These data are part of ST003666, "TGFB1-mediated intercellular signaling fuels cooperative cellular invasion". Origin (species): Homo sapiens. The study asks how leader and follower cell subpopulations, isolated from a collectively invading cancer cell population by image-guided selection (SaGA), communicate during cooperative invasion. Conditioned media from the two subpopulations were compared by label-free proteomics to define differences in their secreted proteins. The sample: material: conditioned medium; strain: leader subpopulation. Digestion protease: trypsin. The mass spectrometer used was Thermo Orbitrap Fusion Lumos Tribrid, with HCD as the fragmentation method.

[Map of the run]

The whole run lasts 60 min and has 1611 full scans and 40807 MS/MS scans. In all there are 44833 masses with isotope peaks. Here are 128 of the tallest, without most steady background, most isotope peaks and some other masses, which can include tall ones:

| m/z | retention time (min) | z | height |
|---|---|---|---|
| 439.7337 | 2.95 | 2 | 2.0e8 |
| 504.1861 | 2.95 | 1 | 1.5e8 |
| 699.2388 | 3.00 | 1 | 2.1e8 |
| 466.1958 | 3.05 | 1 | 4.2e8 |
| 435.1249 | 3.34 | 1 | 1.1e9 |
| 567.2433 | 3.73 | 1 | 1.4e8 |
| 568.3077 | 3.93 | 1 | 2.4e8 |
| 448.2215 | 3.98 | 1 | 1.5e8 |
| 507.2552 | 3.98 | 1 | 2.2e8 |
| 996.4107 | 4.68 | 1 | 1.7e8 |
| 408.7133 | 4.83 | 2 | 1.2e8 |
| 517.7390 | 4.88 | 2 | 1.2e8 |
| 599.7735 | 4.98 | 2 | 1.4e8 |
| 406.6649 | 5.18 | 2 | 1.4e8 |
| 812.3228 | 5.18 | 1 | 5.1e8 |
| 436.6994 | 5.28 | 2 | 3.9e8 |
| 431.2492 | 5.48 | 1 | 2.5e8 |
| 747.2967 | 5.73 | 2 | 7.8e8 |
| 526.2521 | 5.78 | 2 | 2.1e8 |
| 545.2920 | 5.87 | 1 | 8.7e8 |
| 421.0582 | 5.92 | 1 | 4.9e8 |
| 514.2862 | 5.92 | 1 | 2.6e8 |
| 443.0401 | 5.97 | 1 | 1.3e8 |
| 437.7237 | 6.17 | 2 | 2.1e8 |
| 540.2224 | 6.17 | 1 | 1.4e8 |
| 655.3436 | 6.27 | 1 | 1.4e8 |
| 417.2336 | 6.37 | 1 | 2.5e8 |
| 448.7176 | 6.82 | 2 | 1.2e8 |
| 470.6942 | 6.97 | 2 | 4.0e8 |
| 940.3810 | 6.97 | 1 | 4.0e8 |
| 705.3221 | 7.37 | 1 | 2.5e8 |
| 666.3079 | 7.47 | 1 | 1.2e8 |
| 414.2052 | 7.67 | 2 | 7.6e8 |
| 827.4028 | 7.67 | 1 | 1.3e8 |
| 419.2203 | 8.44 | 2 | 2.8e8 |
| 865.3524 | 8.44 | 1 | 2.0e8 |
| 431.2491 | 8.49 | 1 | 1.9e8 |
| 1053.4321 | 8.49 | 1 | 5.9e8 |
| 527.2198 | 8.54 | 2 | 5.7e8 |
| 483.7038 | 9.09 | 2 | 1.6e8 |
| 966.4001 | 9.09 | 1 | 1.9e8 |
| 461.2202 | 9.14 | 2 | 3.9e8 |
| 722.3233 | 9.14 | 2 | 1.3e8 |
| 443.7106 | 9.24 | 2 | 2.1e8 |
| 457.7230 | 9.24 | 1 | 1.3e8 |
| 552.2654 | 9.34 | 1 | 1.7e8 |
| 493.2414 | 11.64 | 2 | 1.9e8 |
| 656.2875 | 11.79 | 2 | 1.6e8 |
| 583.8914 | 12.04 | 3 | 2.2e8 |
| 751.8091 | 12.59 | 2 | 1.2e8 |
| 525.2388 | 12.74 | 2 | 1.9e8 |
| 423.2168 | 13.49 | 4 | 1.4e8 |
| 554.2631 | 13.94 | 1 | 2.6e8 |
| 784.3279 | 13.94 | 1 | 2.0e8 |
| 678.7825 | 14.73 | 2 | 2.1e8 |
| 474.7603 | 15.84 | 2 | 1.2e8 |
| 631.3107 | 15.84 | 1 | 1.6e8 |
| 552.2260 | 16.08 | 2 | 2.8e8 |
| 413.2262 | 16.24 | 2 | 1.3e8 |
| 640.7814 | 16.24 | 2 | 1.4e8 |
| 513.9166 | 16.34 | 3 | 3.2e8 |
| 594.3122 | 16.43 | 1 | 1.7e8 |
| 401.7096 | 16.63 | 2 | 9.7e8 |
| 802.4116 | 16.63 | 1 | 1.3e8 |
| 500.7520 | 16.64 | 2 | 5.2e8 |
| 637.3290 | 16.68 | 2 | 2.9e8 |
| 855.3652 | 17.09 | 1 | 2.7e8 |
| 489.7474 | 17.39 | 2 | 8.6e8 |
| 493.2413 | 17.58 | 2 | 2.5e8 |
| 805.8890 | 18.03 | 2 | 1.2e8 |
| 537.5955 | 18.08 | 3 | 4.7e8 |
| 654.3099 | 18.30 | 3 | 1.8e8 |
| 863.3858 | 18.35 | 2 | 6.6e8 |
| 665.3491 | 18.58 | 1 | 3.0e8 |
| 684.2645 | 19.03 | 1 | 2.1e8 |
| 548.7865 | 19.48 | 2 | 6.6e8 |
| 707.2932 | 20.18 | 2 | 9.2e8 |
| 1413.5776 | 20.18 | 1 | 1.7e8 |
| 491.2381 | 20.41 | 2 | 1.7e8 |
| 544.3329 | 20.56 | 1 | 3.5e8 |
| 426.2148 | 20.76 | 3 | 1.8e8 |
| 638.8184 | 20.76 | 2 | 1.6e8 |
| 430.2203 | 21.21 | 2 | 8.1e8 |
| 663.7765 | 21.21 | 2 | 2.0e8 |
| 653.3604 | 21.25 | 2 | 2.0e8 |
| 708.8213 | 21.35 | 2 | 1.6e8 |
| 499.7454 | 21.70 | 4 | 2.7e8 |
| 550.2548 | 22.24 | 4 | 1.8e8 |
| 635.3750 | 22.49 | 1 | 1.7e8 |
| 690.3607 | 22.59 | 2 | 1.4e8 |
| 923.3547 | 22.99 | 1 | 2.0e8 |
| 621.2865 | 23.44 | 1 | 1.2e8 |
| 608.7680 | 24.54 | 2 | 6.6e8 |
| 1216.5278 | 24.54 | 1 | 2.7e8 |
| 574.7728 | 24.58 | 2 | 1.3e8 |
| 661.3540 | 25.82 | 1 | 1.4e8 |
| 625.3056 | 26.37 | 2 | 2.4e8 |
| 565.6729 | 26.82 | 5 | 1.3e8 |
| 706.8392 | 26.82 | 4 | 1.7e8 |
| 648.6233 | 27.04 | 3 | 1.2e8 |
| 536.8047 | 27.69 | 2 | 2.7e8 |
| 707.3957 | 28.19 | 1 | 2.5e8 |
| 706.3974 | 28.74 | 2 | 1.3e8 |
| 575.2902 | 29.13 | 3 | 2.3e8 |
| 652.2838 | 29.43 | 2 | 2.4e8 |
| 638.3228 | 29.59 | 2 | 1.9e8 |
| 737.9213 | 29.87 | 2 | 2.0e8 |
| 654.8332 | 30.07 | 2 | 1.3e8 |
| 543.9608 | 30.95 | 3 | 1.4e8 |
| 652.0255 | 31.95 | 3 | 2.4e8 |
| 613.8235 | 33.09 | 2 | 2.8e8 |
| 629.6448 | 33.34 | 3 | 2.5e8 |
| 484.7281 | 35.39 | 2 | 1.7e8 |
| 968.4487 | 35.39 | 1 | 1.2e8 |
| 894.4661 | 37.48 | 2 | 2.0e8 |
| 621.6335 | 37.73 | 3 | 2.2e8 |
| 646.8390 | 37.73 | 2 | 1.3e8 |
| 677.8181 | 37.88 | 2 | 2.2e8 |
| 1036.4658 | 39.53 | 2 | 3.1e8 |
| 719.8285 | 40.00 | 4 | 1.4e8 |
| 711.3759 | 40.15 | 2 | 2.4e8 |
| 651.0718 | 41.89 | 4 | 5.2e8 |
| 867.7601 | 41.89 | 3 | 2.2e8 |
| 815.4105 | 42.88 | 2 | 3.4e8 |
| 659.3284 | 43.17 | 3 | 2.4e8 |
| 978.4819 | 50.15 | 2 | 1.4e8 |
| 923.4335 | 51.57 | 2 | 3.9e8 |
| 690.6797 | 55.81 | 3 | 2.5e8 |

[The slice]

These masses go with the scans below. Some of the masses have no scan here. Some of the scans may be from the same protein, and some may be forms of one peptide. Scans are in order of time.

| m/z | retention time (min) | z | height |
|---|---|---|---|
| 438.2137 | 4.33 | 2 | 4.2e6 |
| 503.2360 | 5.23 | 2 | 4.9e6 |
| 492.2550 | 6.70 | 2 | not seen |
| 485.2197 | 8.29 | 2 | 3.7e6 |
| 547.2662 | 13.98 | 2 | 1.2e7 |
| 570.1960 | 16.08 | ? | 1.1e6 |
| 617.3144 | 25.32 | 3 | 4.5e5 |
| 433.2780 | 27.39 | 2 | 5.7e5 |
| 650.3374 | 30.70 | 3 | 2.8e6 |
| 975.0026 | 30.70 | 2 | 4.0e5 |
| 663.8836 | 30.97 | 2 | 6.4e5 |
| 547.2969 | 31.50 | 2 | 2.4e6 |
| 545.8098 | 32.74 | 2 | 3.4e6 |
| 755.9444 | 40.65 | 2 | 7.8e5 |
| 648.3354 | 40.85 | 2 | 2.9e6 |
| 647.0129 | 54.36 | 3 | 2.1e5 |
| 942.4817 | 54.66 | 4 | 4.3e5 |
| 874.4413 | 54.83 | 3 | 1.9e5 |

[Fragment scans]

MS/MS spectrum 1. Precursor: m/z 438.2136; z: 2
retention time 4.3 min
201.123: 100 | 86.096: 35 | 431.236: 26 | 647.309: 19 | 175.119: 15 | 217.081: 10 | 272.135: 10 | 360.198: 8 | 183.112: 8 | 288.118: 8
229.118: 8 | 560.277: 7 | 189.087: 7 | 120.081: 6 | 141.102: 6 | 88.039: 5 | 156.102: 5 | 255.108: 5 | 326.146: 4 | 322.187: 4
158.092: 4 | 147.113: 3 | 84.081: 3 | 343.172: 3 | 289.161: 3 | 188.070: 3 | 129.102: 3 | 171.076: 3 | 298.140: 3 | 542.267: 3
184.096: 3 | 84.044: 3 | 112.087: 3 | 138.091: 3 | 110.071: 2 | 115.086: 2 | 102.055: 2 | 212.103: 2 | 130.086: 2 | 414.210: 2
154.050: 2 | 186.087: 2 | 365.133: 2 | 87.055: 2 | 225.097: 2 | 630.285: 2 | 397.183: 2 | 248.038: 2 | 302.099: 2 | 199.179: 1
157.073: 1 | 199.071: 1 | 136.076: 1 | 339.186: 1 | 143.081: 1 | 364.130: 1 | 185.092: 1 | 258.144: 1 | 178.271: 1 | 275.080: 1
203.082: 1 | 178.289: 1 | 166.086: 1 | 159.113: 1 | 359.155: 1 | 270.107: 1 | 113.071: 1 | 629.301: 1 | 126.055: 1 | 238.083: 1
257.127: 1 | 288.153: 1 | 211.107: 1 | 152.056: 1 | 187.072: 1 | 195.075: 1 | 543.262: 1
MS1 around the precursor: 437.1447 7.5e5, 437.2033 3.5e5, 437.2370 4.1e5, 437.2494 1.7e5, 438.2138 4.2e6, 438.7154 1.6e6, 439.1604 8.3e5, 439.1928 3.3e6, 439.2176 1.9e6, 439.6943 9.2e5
Candidate: DLSEAANR (confidence 99%)
Assigned peaks:
84.044	imm E-18
86.096	imm L/I
87.055	imm N
88.039	a1
102.055	imm E
112.087	imm R-17
115.086	int. AA-28
143.081	int. AA
158.092	y1-17
175.119	y1
186.087	int. AN
189.087	int. SE-28
199.071	int. SE-18
201.123	a2
211.107	b2-18
217.081	int. SE
229.118	b2
270.107	int. SEA-18
272.135	y2-17
288.118	int. SEA
288.153	a3
289.161	y2
298.140	b3-18
343.172	y3-17
359.155	int. SEAA
360.198	y3
414.210	y4-17
431.236	y4
542.267	y5-18
560.277	y5
629.301	y6-18
630.285	y6-17
647.309	y6

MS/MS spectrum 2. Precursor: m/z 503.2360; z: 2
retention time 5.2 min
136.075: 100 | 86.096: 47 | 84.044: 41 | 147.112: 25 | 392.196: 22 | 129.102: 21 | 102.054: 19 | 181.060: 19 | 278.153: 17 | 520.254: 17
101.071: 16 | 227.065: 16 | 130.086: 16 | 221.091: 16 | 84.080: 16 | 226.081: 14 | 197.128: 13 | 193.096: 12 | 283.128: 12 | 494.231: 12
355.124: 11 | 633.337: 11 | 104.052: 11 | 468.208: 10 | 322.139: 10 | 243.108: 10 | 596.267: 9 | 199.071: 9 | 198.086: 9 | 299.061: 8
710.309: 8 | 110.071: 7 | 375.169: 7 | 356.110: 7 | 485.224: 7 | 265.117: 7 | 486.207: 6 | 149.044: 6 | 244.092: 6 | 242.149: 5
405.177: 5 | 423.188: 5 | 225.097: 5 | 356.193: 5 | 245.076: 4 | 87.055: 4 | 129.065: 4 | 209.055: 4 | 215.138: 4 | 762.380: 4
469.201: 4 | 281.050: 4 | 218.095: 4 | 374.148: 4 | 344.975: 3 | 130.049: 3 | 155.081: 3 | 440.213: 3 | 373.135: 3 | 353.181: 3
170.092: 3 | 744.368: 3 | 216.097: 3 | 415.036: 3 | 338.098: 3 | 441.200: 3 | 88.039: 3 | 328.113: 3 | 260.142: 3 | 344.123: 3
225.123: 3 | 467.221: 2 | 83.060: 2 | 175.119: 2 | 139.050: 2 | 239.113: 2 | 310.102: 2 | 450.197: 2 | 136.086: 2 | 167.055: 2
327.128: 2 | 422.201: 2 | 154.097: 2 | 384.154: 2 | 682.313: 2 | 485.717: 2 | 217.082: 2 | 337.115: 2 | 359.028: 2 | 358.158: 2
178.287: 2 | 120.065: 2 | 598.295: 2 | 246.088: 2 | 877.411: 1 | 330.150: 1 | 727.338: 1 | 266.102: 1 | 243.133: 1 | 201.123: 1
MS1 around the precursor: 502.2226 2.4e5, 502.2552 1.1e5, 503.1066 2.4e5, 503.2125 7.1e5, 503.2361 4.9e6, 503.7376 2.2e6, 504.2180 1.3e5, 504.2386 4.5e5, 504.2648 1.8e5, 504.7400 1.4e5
Candidate: QDEIQNMK (confidence 99%)
Assigned peaks:
84.044	imm E-18
84.080	imm K-17
86.096	imm L/I
87.055	imm N
88.039	imm D
101.071	a1
102.054	imm E
104.052	imm M
129.102	y1-18
130.086	y1-17
147.112	y1
216.097	a2
226.081	b2-18
227.065	b2-17
244.092	b2
260.142	y2-18
278.153	y2
355.124	b3-18
356.110	b3-17
356.193	int. IQN
358.158	int. DEI
373.135	b3
374.148	int. QNM
375.169	y3-17
392.196	y3
468.208	b4-18
494.231	p-18^2
520.254	y4
596.267	b5-18
633.337	y5
710.309	b6-18
744.368	y6-18
762.380	y6
877.411	y7

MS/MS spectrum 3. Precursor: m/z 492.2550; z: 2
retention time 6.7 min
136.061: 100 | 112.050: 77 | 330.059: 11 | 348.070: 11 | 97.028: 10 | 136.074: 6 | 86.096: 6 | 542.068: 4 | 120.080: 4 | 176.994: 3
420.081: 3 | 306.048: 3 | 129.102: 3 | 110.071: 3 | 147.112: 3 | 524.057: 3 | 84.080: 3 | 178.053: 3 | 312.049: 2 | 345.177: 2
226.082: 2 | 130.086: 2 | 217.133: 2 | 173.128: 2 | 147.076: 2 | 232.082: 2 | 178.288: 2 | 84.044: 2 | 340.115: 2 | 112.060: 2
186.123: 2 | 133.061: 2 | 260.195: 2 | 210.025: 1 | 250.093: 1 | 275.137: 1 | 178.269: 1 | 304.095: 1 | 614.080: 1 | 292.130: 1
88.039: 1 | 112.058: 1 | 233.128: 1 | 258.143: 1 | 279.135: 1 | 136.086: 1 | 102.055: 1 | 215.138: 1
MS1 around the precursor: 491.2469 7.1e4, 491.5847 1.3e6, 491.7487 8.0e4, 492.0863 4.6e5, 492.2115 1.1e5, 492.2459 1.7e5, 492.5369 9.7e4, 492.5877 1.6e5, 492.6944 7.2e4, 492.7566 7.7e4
Candidate: unassigned

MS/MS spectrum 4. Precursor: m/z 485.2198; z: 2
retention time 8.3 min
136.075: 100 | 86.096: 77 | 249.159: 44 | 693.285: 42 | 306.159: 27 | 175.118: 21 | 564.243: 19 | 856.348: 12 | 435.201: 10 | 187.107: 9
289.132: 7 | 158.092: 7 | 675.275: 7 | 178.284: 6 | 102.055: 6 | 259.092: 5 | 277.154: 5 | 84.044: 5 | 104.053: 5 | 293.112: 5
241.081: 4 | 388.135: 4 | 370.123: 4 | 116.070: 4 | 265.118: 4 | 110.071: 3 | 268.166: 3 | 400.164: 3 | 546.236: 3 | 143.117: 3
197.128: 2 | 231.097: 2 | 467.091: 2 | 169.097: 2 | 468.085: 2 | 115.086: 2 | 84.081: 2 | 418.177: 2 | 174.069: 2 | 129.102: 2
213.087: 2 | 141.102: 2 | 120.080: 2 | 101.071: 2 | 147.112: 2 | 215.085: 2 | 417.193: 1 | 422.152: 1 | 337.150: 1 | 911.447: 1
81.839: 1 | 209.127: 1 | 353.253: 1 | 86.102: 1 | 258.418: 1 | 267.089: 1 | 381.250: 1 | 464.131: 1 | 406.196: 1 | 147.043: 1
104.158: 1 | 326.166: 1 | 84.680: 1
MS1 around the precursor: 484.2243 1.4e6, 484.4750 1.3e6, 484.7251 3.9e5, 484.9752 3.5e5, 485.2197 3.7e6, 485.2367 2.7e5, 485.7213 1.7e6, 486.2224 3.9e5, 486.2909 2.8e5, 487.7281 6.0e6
Candidate: LYEEEMR (confidence 99%)
Assigned peaks:
84.044	imm E-18
86.096	imm L/I
102.055	imm E
104.053	imm M
136.075	imm Y
158.092	y1-17
175.118	y1
231.097	int. EE-28
241.081	int. EE-18
249.159	a2
259.092	int. EE
265.118	int. YE-28
277.154	b2
289.132	y2-17
293.112	int. YE
306.159	y2
370.123	int. EEE-18
388.135	int. EEE
406.196	b3
417.193	y3-18
418.177	y3-17
422.152	int. YEE
435.201	y3
546.236	y4-18
564.243	y4
675.275	y5-18
693.285	y5
856.348	y6

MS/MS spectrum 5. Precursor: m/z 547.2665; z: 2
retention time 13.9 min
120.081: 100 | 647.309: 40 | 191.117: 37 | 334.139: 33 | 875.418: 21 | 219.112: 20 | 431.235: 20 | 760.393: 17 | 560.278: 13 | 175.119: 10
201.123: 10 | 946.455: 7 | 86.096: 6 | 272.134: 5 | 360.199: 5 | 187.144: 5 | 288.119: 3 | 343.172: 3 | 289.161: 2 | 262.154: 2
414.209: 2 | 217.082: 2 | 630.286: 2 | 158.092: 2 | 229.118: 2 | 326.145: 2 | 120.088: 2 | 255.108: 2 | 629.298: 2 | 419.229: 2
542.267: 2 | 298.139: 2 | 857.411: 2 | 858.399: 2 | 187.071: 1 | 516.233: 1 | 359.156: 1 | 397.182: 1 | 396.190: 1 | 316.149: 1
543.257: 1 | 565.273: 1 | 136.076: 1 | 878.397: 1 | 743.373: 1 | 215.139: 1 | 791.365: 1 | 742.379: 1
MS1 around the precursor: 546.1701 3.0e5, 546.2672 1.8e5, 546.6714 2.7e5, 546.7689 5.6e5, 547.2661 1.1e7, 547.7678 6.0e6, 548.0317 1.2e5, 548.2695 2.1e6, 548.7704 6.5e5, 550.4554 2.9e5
Compared with scan 1, this peptide measures about 218.11 Da heavier. Recurring here: that scan's y1, y2, y3, y4, y5 and y6.
Candidate: FADLSEAANR (confidence 99%)
Assigned peaks:
86.096	imm L/I
120.081	imm F
158.092	y1-17
175.119	y1
187.071	int. AD
191.117	a2
201.123	int. LS
217.082	int. SE
219.112	b2
229.118	int. DL
272.134	y2-17
288.119	int. SEA
289.161	y2
298.139	int. DLS-18
316.149	int. DLS
334.139	b3
343.172	y3-17
359.156	int. SEAA
360.199	y3
414.209	y4-17
431.235	y4
542.267	y5-18
560.278	y5
629.298	y6-18
630.286	y6-17
647.309	y6
742.379	y7-18
743.373	y7-17
760.393	y7
857.411	y8-18
858.399	y8-17
875.418	y8
946.455	y9

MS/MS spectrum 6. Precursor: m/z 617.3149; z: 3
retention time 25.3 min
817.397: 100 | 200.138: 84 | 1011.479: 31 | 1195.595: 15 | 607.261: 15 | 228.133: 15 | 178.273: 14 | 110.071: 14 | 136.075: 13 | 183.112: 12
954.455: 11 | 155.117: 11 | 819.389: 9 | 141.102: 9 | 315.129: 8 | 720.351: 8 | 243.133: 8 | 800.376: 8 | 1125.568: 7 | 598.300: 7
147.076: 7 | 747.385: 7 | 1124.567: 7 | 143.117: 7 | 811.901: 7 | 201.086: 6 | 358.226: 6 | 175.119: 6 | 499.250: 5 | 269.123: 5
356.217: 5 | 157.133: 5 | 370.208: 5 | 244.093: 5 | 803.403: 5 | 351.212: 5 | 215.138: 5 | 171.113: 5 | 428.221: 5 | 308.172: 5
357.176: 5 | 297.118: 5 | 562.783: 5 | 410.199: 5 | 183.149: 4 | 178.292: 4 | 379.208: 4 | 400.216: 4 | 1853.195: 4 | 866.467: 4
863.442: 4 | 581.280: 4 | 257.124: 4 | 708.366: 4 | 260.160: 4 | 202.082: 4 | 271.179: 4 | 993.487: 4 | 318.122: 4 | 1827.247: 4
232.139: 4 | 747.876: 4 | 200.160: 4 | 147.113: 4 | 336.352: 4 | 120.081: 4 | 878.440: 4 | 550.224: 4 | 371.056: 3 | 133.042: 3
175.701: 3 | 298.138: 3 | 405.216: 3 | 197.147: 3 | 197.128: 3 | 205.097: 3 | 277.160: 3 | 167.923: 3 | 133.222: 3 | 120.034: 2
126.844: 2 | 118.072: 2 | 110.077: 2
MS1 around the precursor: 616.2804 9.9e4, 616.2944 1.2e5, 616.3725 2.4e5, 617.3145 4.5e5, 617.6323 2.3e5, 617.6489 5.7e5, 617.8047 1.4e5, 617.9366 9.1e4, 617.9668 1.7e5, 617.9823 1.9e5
Candidate: NIEGGAIALGHPLGASGC(cam)R (confidence 99%)
Assigned peaks:
110.071	imm H
133.042	imm C(cam)
143.117	int. LG-28
171.113	int. LG
175.119	y1
200.138	a2
215.138	int. IE-28
228.133	b2
243.133	int. IE
244.093	int. EGG
308.172	int. LGH
315.129	int. EGGA
318.122	y2-17
357.176	b3
379.208	int. ALGH
562.783	y11^2
598.300	y12^2
607.261	y6
708.366	b8-18
720.351	y7
747.385	y16^2
800.376	y8-17
803.403	y17-17^2
811.901	y17^2
817.397	y8
954.455	y9
1011.479	y10
1124.567	y11
1125.568	y11 iso1
1195.595	y12

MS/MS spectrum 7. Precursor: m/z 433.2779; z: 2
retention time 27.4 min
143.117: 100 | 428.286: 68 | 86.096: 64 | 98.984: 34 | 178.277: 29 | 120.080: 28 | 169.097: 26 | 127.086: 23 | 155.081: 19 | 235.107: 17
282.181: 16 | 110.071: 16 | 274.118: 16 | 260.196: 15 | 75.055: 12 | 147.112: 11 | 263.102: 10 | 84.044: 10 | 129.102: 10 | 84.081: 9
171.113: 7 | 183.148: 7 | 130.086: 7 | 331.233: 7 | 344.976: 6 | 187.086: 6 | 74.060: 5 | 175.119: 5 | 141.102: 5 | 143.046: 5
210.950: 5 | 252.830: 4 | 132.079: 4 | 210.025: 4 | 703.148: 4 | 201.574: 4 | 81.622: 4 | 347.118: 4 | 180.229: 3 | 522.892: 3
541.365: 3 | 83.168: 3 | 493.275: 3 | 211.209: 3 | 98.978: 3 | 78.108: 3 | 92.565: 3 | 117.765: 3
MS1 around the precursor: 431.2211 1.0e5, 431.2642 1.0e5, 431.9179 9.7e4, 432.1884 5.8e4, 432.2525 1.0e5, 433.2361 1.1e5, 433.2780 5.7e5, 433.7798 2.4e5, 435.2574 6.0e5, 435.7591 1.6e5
Candidate: GIGPIPAIK (confidence 99%)
Assigned peaks:
84.081	imm K-17
86.096	imm L/I
127.086	int. GP-28
129.102	y1-18
130.086	y1-17
141.102	int. PA-28
143.117	a2
147.112	y1
155.081	int. GP
169.097	int. PA
171.113	b2
260.196	y2
282.181	int. IPA
331.233	y3
428.286	y4
541.365	y5

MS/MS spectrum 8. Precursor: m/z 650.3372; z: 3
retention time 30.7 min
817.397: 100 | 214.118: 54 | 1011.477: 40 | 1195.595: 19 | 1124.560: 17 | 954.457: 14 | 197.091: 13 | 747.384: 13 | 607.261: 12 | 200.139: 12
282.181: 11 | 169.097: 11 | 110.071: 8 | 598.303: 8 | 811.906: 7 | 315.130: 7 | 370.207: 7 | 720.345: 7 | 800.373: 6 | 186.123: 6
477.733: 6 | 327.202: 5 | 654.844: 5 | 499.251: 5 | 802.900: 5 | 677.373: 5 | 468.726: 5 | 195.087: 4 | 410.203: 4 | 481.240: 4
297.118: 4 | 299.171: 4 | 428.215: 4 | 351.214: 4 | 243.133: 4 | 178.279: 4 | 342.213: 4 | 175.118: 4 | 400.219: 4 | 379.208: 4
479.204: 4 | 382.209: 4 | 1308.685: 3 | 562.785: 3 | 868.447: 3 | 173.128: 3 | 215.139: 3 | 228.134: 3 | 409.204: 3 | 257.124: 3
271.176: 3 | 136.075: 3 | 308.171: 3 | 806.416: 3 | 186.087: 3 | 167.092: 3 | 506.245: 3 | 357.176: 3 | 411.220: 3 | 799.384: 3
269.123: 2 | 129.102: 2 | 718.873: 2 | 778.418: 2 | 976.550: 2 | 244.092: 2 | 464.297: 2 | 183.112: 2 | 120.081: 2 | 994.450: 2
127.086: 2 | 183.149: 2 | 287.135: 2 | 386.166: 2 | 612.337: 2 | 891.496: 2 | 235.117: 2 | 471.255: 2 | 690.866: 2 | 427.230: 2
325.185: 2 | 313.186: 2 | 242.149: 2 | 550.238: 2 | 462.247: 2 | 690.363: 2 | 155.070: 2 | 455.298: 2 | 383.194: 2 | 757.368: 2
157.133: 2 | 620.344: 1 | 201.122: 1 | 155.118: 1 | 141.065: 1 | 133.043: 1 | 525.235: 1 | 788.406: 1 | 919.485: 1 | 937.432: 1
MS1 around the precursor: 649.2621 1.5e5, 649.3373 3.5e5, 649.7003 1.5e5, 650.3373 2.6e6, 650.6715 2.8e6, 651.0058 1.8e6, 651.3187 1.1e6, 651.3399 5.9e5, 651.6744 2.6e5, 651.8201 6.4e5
Compared with scan 6, the neutral mass is about 99.07 Da heavier. Recurring here: that scan's y9, y10, y11, y11^2, y12, y12^2, y16^2 and y17^2. Shifted by that mass: scan 6's b2 to 327.202 (b3 here).
Candidate: VNIEGGAIALGHPLGASGC(cam)R (confidence 99%)
Assigned peaks:
110.071	imm H
133.043	imm C(cam)
167.092	int. GH-28
175.118	y1
186.087	int. GGA
186.123	a2
195.087	int. GH
197.091	b2-17
200.139	int. NI-28
214.118	b2
215.139	int. IE-28
228.134	int. NI
235.117	int. HP
242.149	int. GAI
243.133	int. IE
244.092	int. EGG
299.171	int. GGAI
308.171	int. LGH
313.186	int. GAIA
315.130	int. EGGA
327.202	b3
357.176	int. NIE
379.208	int. ALGH
409.204	y8^2
468.726	y9-18^2
477.733	y9^2
479.204	y4
506.245	y10^2
550.238	y5
562.785	y11^2
598.303	y12^2
607.261	y6
654.844	y13^2
690.363	y14^2
690.866	y14^2 iso1
718.873	y15^2
720.345	y7
747.384	y16^2
799.384	y8-18
800.373	y8-17
802.900	y17-18^2
811.906	y17^2
817.397	y8
868.447	y18^2
937.432	y9-17
954.457	y9
994.450	y10-17
1011.477	y10
1124.560	y11
1195.595	y12
1308.685	y13

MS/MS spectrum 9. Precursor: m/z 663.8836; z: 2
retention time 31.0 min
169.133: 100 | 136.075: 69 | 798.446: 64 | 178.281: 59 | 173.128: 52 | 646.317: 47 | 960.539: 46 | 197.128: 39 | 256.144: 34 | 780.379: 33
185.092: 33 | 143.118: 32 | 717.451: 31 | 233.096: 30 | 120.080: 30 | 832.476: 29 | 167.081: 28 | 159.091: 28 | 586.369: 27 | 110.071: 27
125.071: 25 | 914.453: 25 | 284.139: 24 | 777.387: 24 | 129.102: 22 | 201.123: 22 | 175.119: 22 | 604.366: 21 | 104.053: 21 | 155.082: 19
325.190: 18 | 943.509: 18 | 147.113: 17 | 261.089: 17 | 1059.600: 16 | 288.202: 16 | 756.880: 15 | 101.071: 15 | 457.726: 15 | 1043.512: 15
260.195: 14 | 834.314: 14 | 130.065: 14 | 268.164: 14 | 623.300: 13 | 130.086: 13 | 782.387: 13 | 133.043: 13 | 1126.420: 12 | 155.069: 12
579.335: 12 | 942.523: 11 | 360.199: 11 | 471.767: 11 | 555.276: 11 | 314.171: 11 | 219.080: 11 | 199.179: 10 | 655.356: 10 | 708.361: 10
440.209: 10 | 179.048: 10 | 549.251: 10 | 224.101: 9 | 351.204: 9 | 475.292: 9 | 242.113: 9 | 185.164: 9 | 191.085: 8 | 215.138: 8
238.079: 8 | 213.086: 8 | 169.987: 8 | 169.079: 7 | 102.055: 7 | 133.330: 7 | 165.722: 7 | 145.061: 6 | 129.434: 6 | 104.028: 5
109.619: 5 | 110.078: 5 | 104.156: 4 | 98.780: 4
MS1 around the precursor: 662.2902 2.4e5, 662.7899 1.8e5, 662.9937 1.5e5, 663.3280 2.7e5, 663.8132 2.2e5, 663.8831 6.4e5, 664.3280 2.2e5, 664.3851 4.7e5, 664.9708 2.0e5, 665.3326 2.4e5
Candidate: AVPVQDLGSTVIK (confidence 99%)
Assigned peaks:
101.071	imm Q
129.102	y1-18
130.086	y1-17
143.118	a2
147.113	y1
260.195	y2
268.164	b3
471.767	y9-18^2
604.366	y6
717.451	y7
832.476	y8
942.523	y9-18
943.509	y9-17
960.539	y9
1059.600	y10

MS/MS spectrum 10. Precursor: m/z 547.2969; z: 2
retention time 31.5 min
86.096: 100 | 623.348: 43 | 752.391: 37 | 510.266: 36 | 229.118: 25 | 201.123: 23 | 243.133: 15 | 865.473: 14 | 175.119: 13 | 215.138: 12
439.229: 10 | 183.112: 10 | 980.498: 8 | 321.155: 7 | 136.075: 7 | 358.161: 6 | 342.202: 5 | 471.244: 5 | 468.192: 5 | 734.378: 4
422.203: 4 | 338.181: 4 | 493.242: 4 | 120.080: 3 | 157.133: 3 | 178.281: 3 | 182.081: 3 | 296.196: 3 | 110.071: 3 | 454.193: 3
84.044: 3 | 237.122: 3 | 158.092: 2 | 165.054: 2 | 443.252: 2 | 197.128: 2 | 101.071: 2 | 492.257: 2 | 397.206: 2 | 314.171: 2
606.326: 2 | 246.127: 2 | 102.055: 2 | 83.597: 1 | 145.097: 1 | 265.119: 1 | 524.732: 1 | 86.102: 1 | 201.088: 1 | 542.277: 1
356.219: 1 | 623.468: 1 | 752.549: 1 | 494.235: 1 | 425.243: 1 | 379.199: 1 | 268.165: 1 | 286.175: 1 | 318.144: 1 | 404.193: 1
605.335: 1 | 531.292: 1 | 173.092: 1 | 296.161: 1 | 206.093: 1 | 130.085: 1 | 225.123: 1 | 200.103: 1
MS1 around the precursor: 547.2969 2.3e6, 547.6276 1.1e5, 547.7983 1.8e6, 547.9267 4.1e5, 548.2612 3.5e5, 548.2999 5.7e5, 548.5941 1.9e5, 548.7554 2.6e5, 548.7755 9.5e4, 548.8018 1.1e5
Candidate: LDIEIATYR (confidence 50%) or LDLEIATYR (confidence 50%)
These differ only by I and L, which have the same mass.
Assigned peaks, taking the likeliest candidate:
84.044	imm E-18
86.096	imm L/I
102.055	imm E
136.075	imm Y
145.097	int. AT-28
158.092	y1-17
173.092	int. AT
175.119	y1
201.123	a2
215.138	int. IE-28
225.123	int. IE-18
229.118	b2
237.122	int. TY-28
243.133	int. IE
265.119	int. TY
268.165	int. IAT-18
286.175	int. IAT
296.161	int. EIA-18
314.171	int. EIA
321.155	y2-17
338.181	y2
342.202	b3
356.219	int. IEI
358.161	int. DIE
422.203	y3-17
439.229	y3
443.252	a4
471.244	b4
492.257	y4-18
493.242	y4-17
510.266	y4
605.335	y5-18
606.326	y5-17
623.348	y5
734.378	y6-18
752.391	y6
865.473	y7
980.498	y8

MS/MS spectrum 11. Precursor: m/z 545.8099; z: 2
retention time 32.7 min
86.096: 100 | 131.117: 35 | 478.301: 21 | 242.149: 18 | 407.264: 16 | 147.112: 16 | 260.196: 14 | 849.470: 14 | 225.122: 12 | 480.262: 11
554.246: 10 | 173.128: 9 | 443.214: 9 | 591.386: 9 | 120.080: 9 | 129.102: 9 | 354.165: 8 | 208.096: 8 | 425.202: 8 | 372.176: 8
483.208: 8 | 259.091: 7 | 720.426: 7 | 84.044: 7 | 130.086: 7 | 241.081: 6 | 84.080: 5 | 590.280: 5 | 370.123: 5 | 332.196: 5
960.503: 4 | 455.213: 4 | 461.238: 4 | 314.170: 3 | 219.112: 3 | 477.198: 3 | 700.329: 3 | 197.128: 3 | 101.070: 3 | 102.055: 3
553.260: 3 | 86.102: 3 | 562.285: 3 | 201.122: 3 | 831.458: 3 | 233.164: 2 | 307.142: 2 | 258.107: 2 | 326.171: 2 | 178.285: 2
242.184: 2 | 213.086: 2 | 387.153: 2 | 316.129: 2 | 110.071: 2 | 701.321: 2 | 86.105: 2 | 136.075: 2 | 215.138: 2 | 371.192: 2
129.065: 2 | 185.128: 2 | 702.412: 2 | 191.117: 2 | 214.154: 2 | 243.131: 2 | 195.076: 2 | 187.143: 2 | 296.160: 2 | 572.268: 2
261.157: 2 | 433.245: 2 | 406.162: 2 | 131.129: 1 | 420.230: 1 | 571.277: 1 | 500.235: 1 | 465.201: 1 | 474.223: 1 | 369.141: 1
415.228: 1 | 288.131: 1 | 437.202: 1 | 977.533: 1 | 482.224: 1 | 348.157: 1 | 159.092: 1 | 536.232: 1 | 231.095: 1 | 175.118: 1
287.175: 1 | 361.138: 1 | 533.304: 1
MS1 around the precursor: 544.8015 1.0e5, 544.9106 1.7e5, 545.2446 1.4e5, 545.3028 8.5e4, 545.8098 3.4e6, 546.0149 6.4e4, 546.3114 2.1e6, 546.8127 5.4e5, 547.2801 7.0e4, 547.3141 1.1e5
Candidate: LQEEIAFLK (confidence 99%)
Assigned peaks:
84.044	imm E-18
84.080	imm K-17
86.096	imm L/I
101.070	imm Q
102.055	imm E
120.080	imm F
129.102	y1-18
130.086	y1-17
147.112	y1
185.128	int. IA
191.117	int. AF-28
214.154	a2
215.138	int. EI-28
219.112	int. AF
225.122	b2-17
231.095	int. EE-28
233.164	int. FL-28
241.081	int. EE-18
242.149	b2
242.184	y2-18
243.131	int. EI
258.107	int. QE
259.091	int. EE
260.196	y2
261.157	int. FL
296.160	int. EIA-18
314.170	int. EIA
332.196	int. IAF
354.165	b3-17
369.141	int. QEE-18
371.192	b3
372.176	int. EEI
387.153	int. QEE
407.264	y3
443.214	int. EEIA
461.238	int. EIAF
478.301	y4
480.262	y8-18^2
482.224	b4-18
483.208	b4-17
500.235	b4
591.386	y5
702.412	y6-18
720.426	y6
831.458	y7-18
849.470	y7
960.503	y8-17
977.533	y8

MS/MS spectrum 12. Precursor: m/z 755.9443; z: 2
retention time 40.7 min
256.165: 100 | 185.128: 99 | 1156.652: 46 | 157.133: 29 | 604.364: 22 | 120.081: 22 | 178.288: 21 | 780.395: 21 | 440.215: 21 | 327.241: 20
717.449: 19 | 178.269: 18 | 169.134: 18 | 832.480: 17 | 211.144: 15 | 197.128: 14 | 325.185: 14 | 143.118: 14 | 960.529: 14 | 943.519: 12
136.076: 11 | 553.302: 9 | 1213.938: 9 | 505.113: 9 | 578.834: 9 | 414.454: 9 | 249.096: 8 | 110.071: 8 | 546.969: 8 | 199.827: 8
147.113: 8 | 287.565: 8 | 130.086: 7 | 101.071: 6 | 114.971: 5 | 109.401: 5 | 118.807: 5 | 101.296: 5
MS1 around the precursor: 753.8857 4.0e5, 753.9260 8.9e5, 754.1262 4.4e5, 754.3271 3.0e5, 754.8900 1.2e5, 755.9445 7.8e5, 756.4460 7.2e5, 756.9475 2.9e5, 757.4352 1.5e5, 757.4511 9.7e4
Against scan 9, this peptide measures about 184.12 Da heavier. The peaks in common include that scan's y1, y6, y7, y8 and y9.
Candidate: LAAVPVQDLGSTVIK (confidence 99%)
Assigned peaks:
101.071	imm Q
130.086	y1-17
147.113	y1
157.133	a2
169.134	int. VP-28
185.128	b2
197.128	int. VP
256.165	b3
325.185	int. PVQ
440.215	int. PVQD
578.834	y11^2
604.364	y6
717.449	y7
832.480	y8
943.519	y9-17
960.529	y9
1156.652	y11

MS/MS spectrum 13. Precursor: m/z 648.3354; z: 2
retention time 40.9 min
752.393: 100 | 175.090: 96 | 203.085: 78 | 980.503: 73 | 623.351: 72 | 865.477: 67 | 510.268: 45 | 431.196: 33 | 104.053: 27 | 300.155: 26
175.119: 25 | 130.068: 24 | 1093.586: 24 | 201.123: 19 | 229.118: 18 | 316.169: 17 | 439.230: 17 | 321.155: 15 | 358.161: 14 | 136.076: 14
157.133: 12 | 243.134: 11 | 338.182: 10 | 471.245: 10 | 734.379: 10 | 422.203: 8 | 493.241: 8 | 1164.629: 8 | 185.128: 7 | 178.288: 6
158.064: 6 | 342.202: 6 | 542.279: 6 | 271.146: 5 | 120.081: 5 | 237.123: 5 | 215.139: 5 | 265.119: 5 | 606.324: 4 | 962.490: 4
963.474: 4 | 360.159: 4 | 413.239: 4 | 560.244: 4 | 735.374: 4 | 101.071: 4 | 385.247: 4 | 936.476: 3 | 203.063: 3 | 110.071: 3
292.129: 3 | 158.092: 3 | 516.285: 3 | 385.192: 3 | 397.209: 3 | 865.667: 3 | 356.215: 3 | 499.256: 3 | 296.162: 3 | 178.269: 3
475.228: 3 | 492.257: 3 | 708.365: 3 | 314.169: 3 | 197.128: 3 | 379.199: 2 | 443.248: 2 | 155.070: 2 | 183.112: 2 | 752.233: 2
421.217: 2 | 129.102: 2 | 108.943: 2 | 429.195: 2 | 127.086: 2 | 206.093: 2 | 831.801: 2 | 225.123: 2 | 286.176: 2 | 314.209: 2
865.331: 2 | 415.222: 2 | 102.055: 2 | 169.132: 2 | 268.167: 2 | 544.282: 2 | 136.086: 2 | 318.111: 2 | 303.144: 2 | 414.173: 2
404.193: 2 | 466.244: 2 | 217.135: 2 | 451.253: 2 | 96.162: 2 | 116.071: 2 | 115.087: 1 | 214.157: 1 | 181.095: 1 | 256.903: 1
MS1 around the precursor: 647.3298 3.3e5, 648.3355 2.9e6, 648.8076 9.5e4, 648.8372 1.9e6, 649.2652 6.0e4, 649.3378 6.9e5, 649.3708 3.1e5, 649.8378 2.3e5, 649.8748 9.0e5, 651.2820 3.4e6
Candidate: MALDIEIATYR (confidence 99%)
Assigned peaks:
102.055	imm E
104.053	imm M
136.076	imm Y
157.133	int. AL-28
158.092	y1-17
175.090	a2
175.119	y1
185.128	int. AL
201.123	int. LD-28
203.085	b2
215.139	int. IE-28
225.123	int. IE-18
229.118	int. LD
237.123	int. TY-28
243.134	int. IE
265.119	int. TY
268.167	int. IAT-18
286.176	int. IAT
296.162	int. EIA-18
300.155	int. ALD
314.169	int. EIA
316.169	b3
321.155	y2-17
338.182	y2
342.202	int. LDI
356.215	int. IEI
358.161	int. DIE
413.239	int. ALDI
415.222	int. EIAT
421.217	y3-18
422.203	y3-17
431.196	b4
439.230	y3
471.245	int. LDIE
492.257	y4-18
493.241	y4-17
510.268	y4
516.285	a5
544.282	b5
606.324	y5-17
623.351	y5
734.379	y6-18
735.374	y6-17
752.393	y6
865.477	y7
962.490	y8-18
963.474	y8-17
980.503	y8
1093.586	y9
1164.629	y10

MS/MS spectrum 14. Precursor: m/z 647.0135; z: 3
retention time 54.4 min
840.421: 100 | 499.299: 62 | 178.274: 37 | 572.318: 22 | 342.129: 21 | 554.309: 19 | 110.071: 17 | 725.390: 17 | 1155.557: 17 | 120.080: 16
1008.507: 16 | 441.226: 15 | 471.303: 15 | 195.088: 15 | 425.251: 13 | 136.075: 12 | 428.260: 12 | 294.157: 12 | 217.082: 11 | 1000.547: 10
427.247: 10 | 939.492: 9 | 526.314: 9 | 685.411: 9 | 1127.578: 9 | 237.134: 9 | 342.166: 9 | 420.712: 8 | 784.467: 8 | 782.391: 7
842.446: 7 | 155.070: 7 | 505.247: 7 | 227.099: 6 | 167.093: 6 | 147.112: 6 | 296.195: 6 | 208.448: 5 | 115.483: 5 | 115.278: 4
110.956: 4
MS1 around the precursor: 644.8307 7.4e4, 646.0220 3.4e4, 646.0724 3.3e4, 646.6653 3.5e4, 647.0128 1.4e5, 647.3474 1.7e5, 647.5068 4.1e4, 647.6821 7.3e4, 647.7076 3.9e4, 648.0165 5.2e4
Candidate: RATVAPEDVSEVIFGHVL (confidence 99%)
Assigned peaks:
110.071	imm H
120.080	imm F
167.093	int. GH-28
195.088	int. GH
217.082	int. SE
237.134	int. HV
294.157	int. GHV
342.129	int. PED
420.712	b8^2
425.251	y4
428.260	b4
441.226	int. FGHV
471.303	a5
499.299	b5
505.247	b10-17^2
572.318	y5
685.411	y6
725.390	b7
784.467	y7
840.421	b8
939.492	b9
1000.547	y9
1008.507	b10-18
1155.557	b11

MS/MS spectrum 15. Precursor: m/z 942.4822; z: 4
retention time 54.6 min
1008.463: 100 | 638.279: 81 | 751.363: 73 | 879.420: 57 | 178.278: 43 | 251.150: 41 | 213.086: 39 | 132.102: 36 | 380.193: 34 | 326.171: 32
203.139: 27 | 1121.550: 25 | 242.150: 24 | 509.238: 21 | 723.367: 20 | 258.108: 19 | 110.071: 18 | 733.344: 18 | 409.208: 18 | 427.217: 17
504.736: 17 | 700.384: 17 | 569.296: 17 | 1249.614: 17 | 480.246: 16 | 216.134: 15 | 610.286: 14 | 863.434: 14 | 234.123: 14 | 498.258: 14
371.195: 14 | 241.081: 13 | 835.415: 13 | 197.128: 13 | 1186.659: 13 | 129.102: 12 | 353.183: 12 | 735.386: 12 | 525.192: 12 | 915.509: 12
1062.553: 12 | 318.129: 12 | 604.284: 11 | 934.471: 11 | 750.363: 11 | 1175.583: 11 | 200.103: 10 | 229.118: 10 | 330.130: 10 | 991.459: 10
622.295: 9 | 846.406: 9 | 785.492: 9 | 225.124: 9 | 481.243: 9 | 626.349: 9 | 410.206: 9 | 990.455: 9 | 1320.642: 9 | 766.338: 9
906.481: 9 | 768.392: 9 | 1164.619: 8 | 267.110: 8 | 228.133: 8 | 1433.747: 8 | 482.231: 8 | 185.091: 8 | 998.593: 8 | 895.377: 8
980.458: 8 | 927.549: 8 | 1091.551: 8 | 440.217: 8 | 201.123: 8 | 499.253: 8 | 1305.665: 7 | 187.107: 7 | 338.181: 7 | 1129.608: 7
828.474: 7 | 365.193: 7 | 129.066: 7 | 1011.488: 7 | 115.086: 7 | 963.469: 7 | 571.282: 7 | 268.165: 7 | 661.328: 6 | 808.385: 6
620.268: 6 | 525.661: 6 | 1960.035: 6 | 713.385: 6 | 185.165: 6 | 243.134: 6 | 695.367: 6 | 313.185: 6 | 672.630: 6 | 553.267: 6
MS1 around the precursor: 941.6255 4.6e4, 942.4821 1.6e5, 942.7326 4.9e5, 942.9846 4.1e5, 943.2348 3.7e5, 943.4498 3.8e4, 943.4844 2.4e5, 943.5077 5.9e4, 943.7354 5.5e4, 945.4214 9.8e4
Candidate: LHEEEIQELQAQIQEQHVQIDVDVSKPDLTAAL (confidence 99%)
Assigned peaks:
110.071	imm H
132.102	y1
185.091	int. PD-28
187.107	int. VS
200.103	int. QA
201.123	int. ID-28
203.139	y2
213.086	int. PD
216.134	int. SK
225.124	int. EI-18
228.133	int. VQ
229.118	int. ID
242.150	int. IQ
243.134	int. EI
251.150	b2
258.108	int. QE
267.110	int. HE
313.185	int. LQA
326.171	int. PDL
330.130	int. DVD
353.183	int. EIQ-18
365.193	int. QHV
371.195	int. EIQ
380.193	b3
427.217	int. PDLT
440.217	b7^2
481.243	a4
498.258	int. PDLTA
499.253	int. QELQ
504.736	b8^2
509.238	b4
525.192	int. HEEE
569.296	int. PDLTAA
610.286	a5
620.268	b5-18
638.279	b5
700.384	y7
723.367	a6
751.363	b6
879.420	b7
915.509	y9
990.455	b8-18
991.459	b8-18 iso1
1008.463	b8
1121.550	b9
1129.608	y11
1249.614	b10
1320.642	b11

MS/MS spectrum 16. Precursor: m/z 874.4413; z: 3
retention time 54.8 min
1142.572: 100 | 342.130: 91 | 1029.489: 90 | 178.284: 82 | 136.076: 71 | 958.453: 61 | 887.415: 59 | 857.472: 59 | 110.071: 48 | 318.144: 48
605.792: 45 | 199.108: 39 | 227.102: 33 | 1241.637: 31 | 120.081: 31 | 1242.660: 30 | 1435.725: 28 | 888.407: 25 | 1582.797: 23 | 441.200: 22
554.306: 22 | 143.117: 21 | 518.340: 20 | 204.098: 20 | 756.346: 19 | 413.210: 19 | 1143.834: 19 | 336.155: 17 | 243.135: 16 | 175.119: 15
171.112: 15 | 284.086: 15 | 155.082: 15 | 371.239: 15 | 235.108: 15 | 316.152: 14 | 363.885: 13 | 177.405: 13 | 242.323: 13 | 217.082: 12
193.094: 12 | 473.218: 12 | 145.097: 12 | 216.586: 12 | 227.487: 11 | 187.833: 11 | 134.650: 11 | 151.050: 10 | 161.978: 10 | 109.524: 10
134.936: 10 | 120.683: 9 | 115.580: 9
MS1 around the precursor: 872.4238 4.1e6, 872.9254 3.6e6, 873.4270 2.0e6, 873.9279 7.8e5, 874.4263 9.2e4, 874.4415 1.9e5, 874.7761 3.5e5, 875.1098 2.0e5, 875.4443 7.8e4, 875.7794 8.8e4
Candidate: VAPEDVSEVIFGHVLAAGC(cam)GQNPVR (confidence 90%)
Assigned peaks:
110.071	imm H
120.081	imm F
143.117	a2
171.112	b2
175.119	y1
316.152	int. VSE
342.130	int. PED
371.239	y3
441.200	int. PEDV
887.415	y8
958.453	y9
1029.489	y10
1142.572	y11
1241.637	y12
1435.725	y14
1582.797	y15

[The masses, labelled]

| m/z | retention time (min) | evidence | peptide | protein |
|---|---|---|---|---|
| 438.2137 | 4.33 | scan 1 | DLSEAANR | VIM |
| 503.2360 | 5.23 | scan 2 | QDEIQNMK | VIM |
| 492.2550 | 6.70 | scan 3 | unknown | - |
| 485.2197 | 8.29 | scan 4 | LYEEEMR | VIM |
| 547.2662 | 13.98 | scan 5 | FADLSEAANR | VIM |
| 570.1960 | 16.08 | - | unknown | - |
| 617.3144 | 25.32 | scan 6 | NIEGGAIALGHPLGASGC(cam)R | ACAT2 |
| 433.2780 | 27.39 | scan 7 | GIGPIPAIK | ACAT2 |
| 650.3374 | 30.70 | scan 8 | VNIEGGAIALGHPLGASGC(cam)R | ACAT2 |
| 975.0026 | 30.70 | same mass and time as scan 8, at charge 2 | VNIEGGAIALGHPLGASGC(cam)R | ACAT2 |
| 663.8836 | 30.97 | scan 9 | AVPVQDLGSTVIK | ACAT2 |
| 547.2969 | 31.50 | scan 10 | LDIEIATYR (I or L uncertain) | VIM (or a close relative) |
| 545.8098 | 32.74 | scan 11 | LQEEIAFLK | VIM |
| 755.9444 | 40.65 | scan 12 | LAAVPVQDLGSTVIK | ACAT2 |
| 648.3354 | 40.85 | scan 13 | MALDIEIATYR | VIM (or a close relative) |
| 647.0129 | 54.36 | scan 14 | RATVAPEDVSEVIFGHVL | ACAT2 |
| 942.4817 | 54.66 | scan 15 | LHEEEIQELQAQIQEQHVQIDVDVSKPDLTAAL | VIM |
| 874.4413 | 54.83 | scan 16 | VAPEDVSEVIFGHVLAAGC(cam)GQNPVR | ACAT2 |

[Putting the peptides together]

- Scans 1, 2, 4, 5, 10, 11, 13 and 15: 8 peptides of Vimentin (VIM, P08670). These scans cover residues 149-155, 227-235, 237-269, 295-304, 366-373 and 391-401 of its 466 residues. 2 of the peptides could also come from a close relative.
- Scans 6, 7, 8, 9, 12, 14 and 16: 7 peptides of Acetyl-CoA acetyltransferase, cytosolic (ACAT2, Q9BWD1). These scans cover residues 25-39, 44-71, 294-302 and 342-361 of its 397 residues.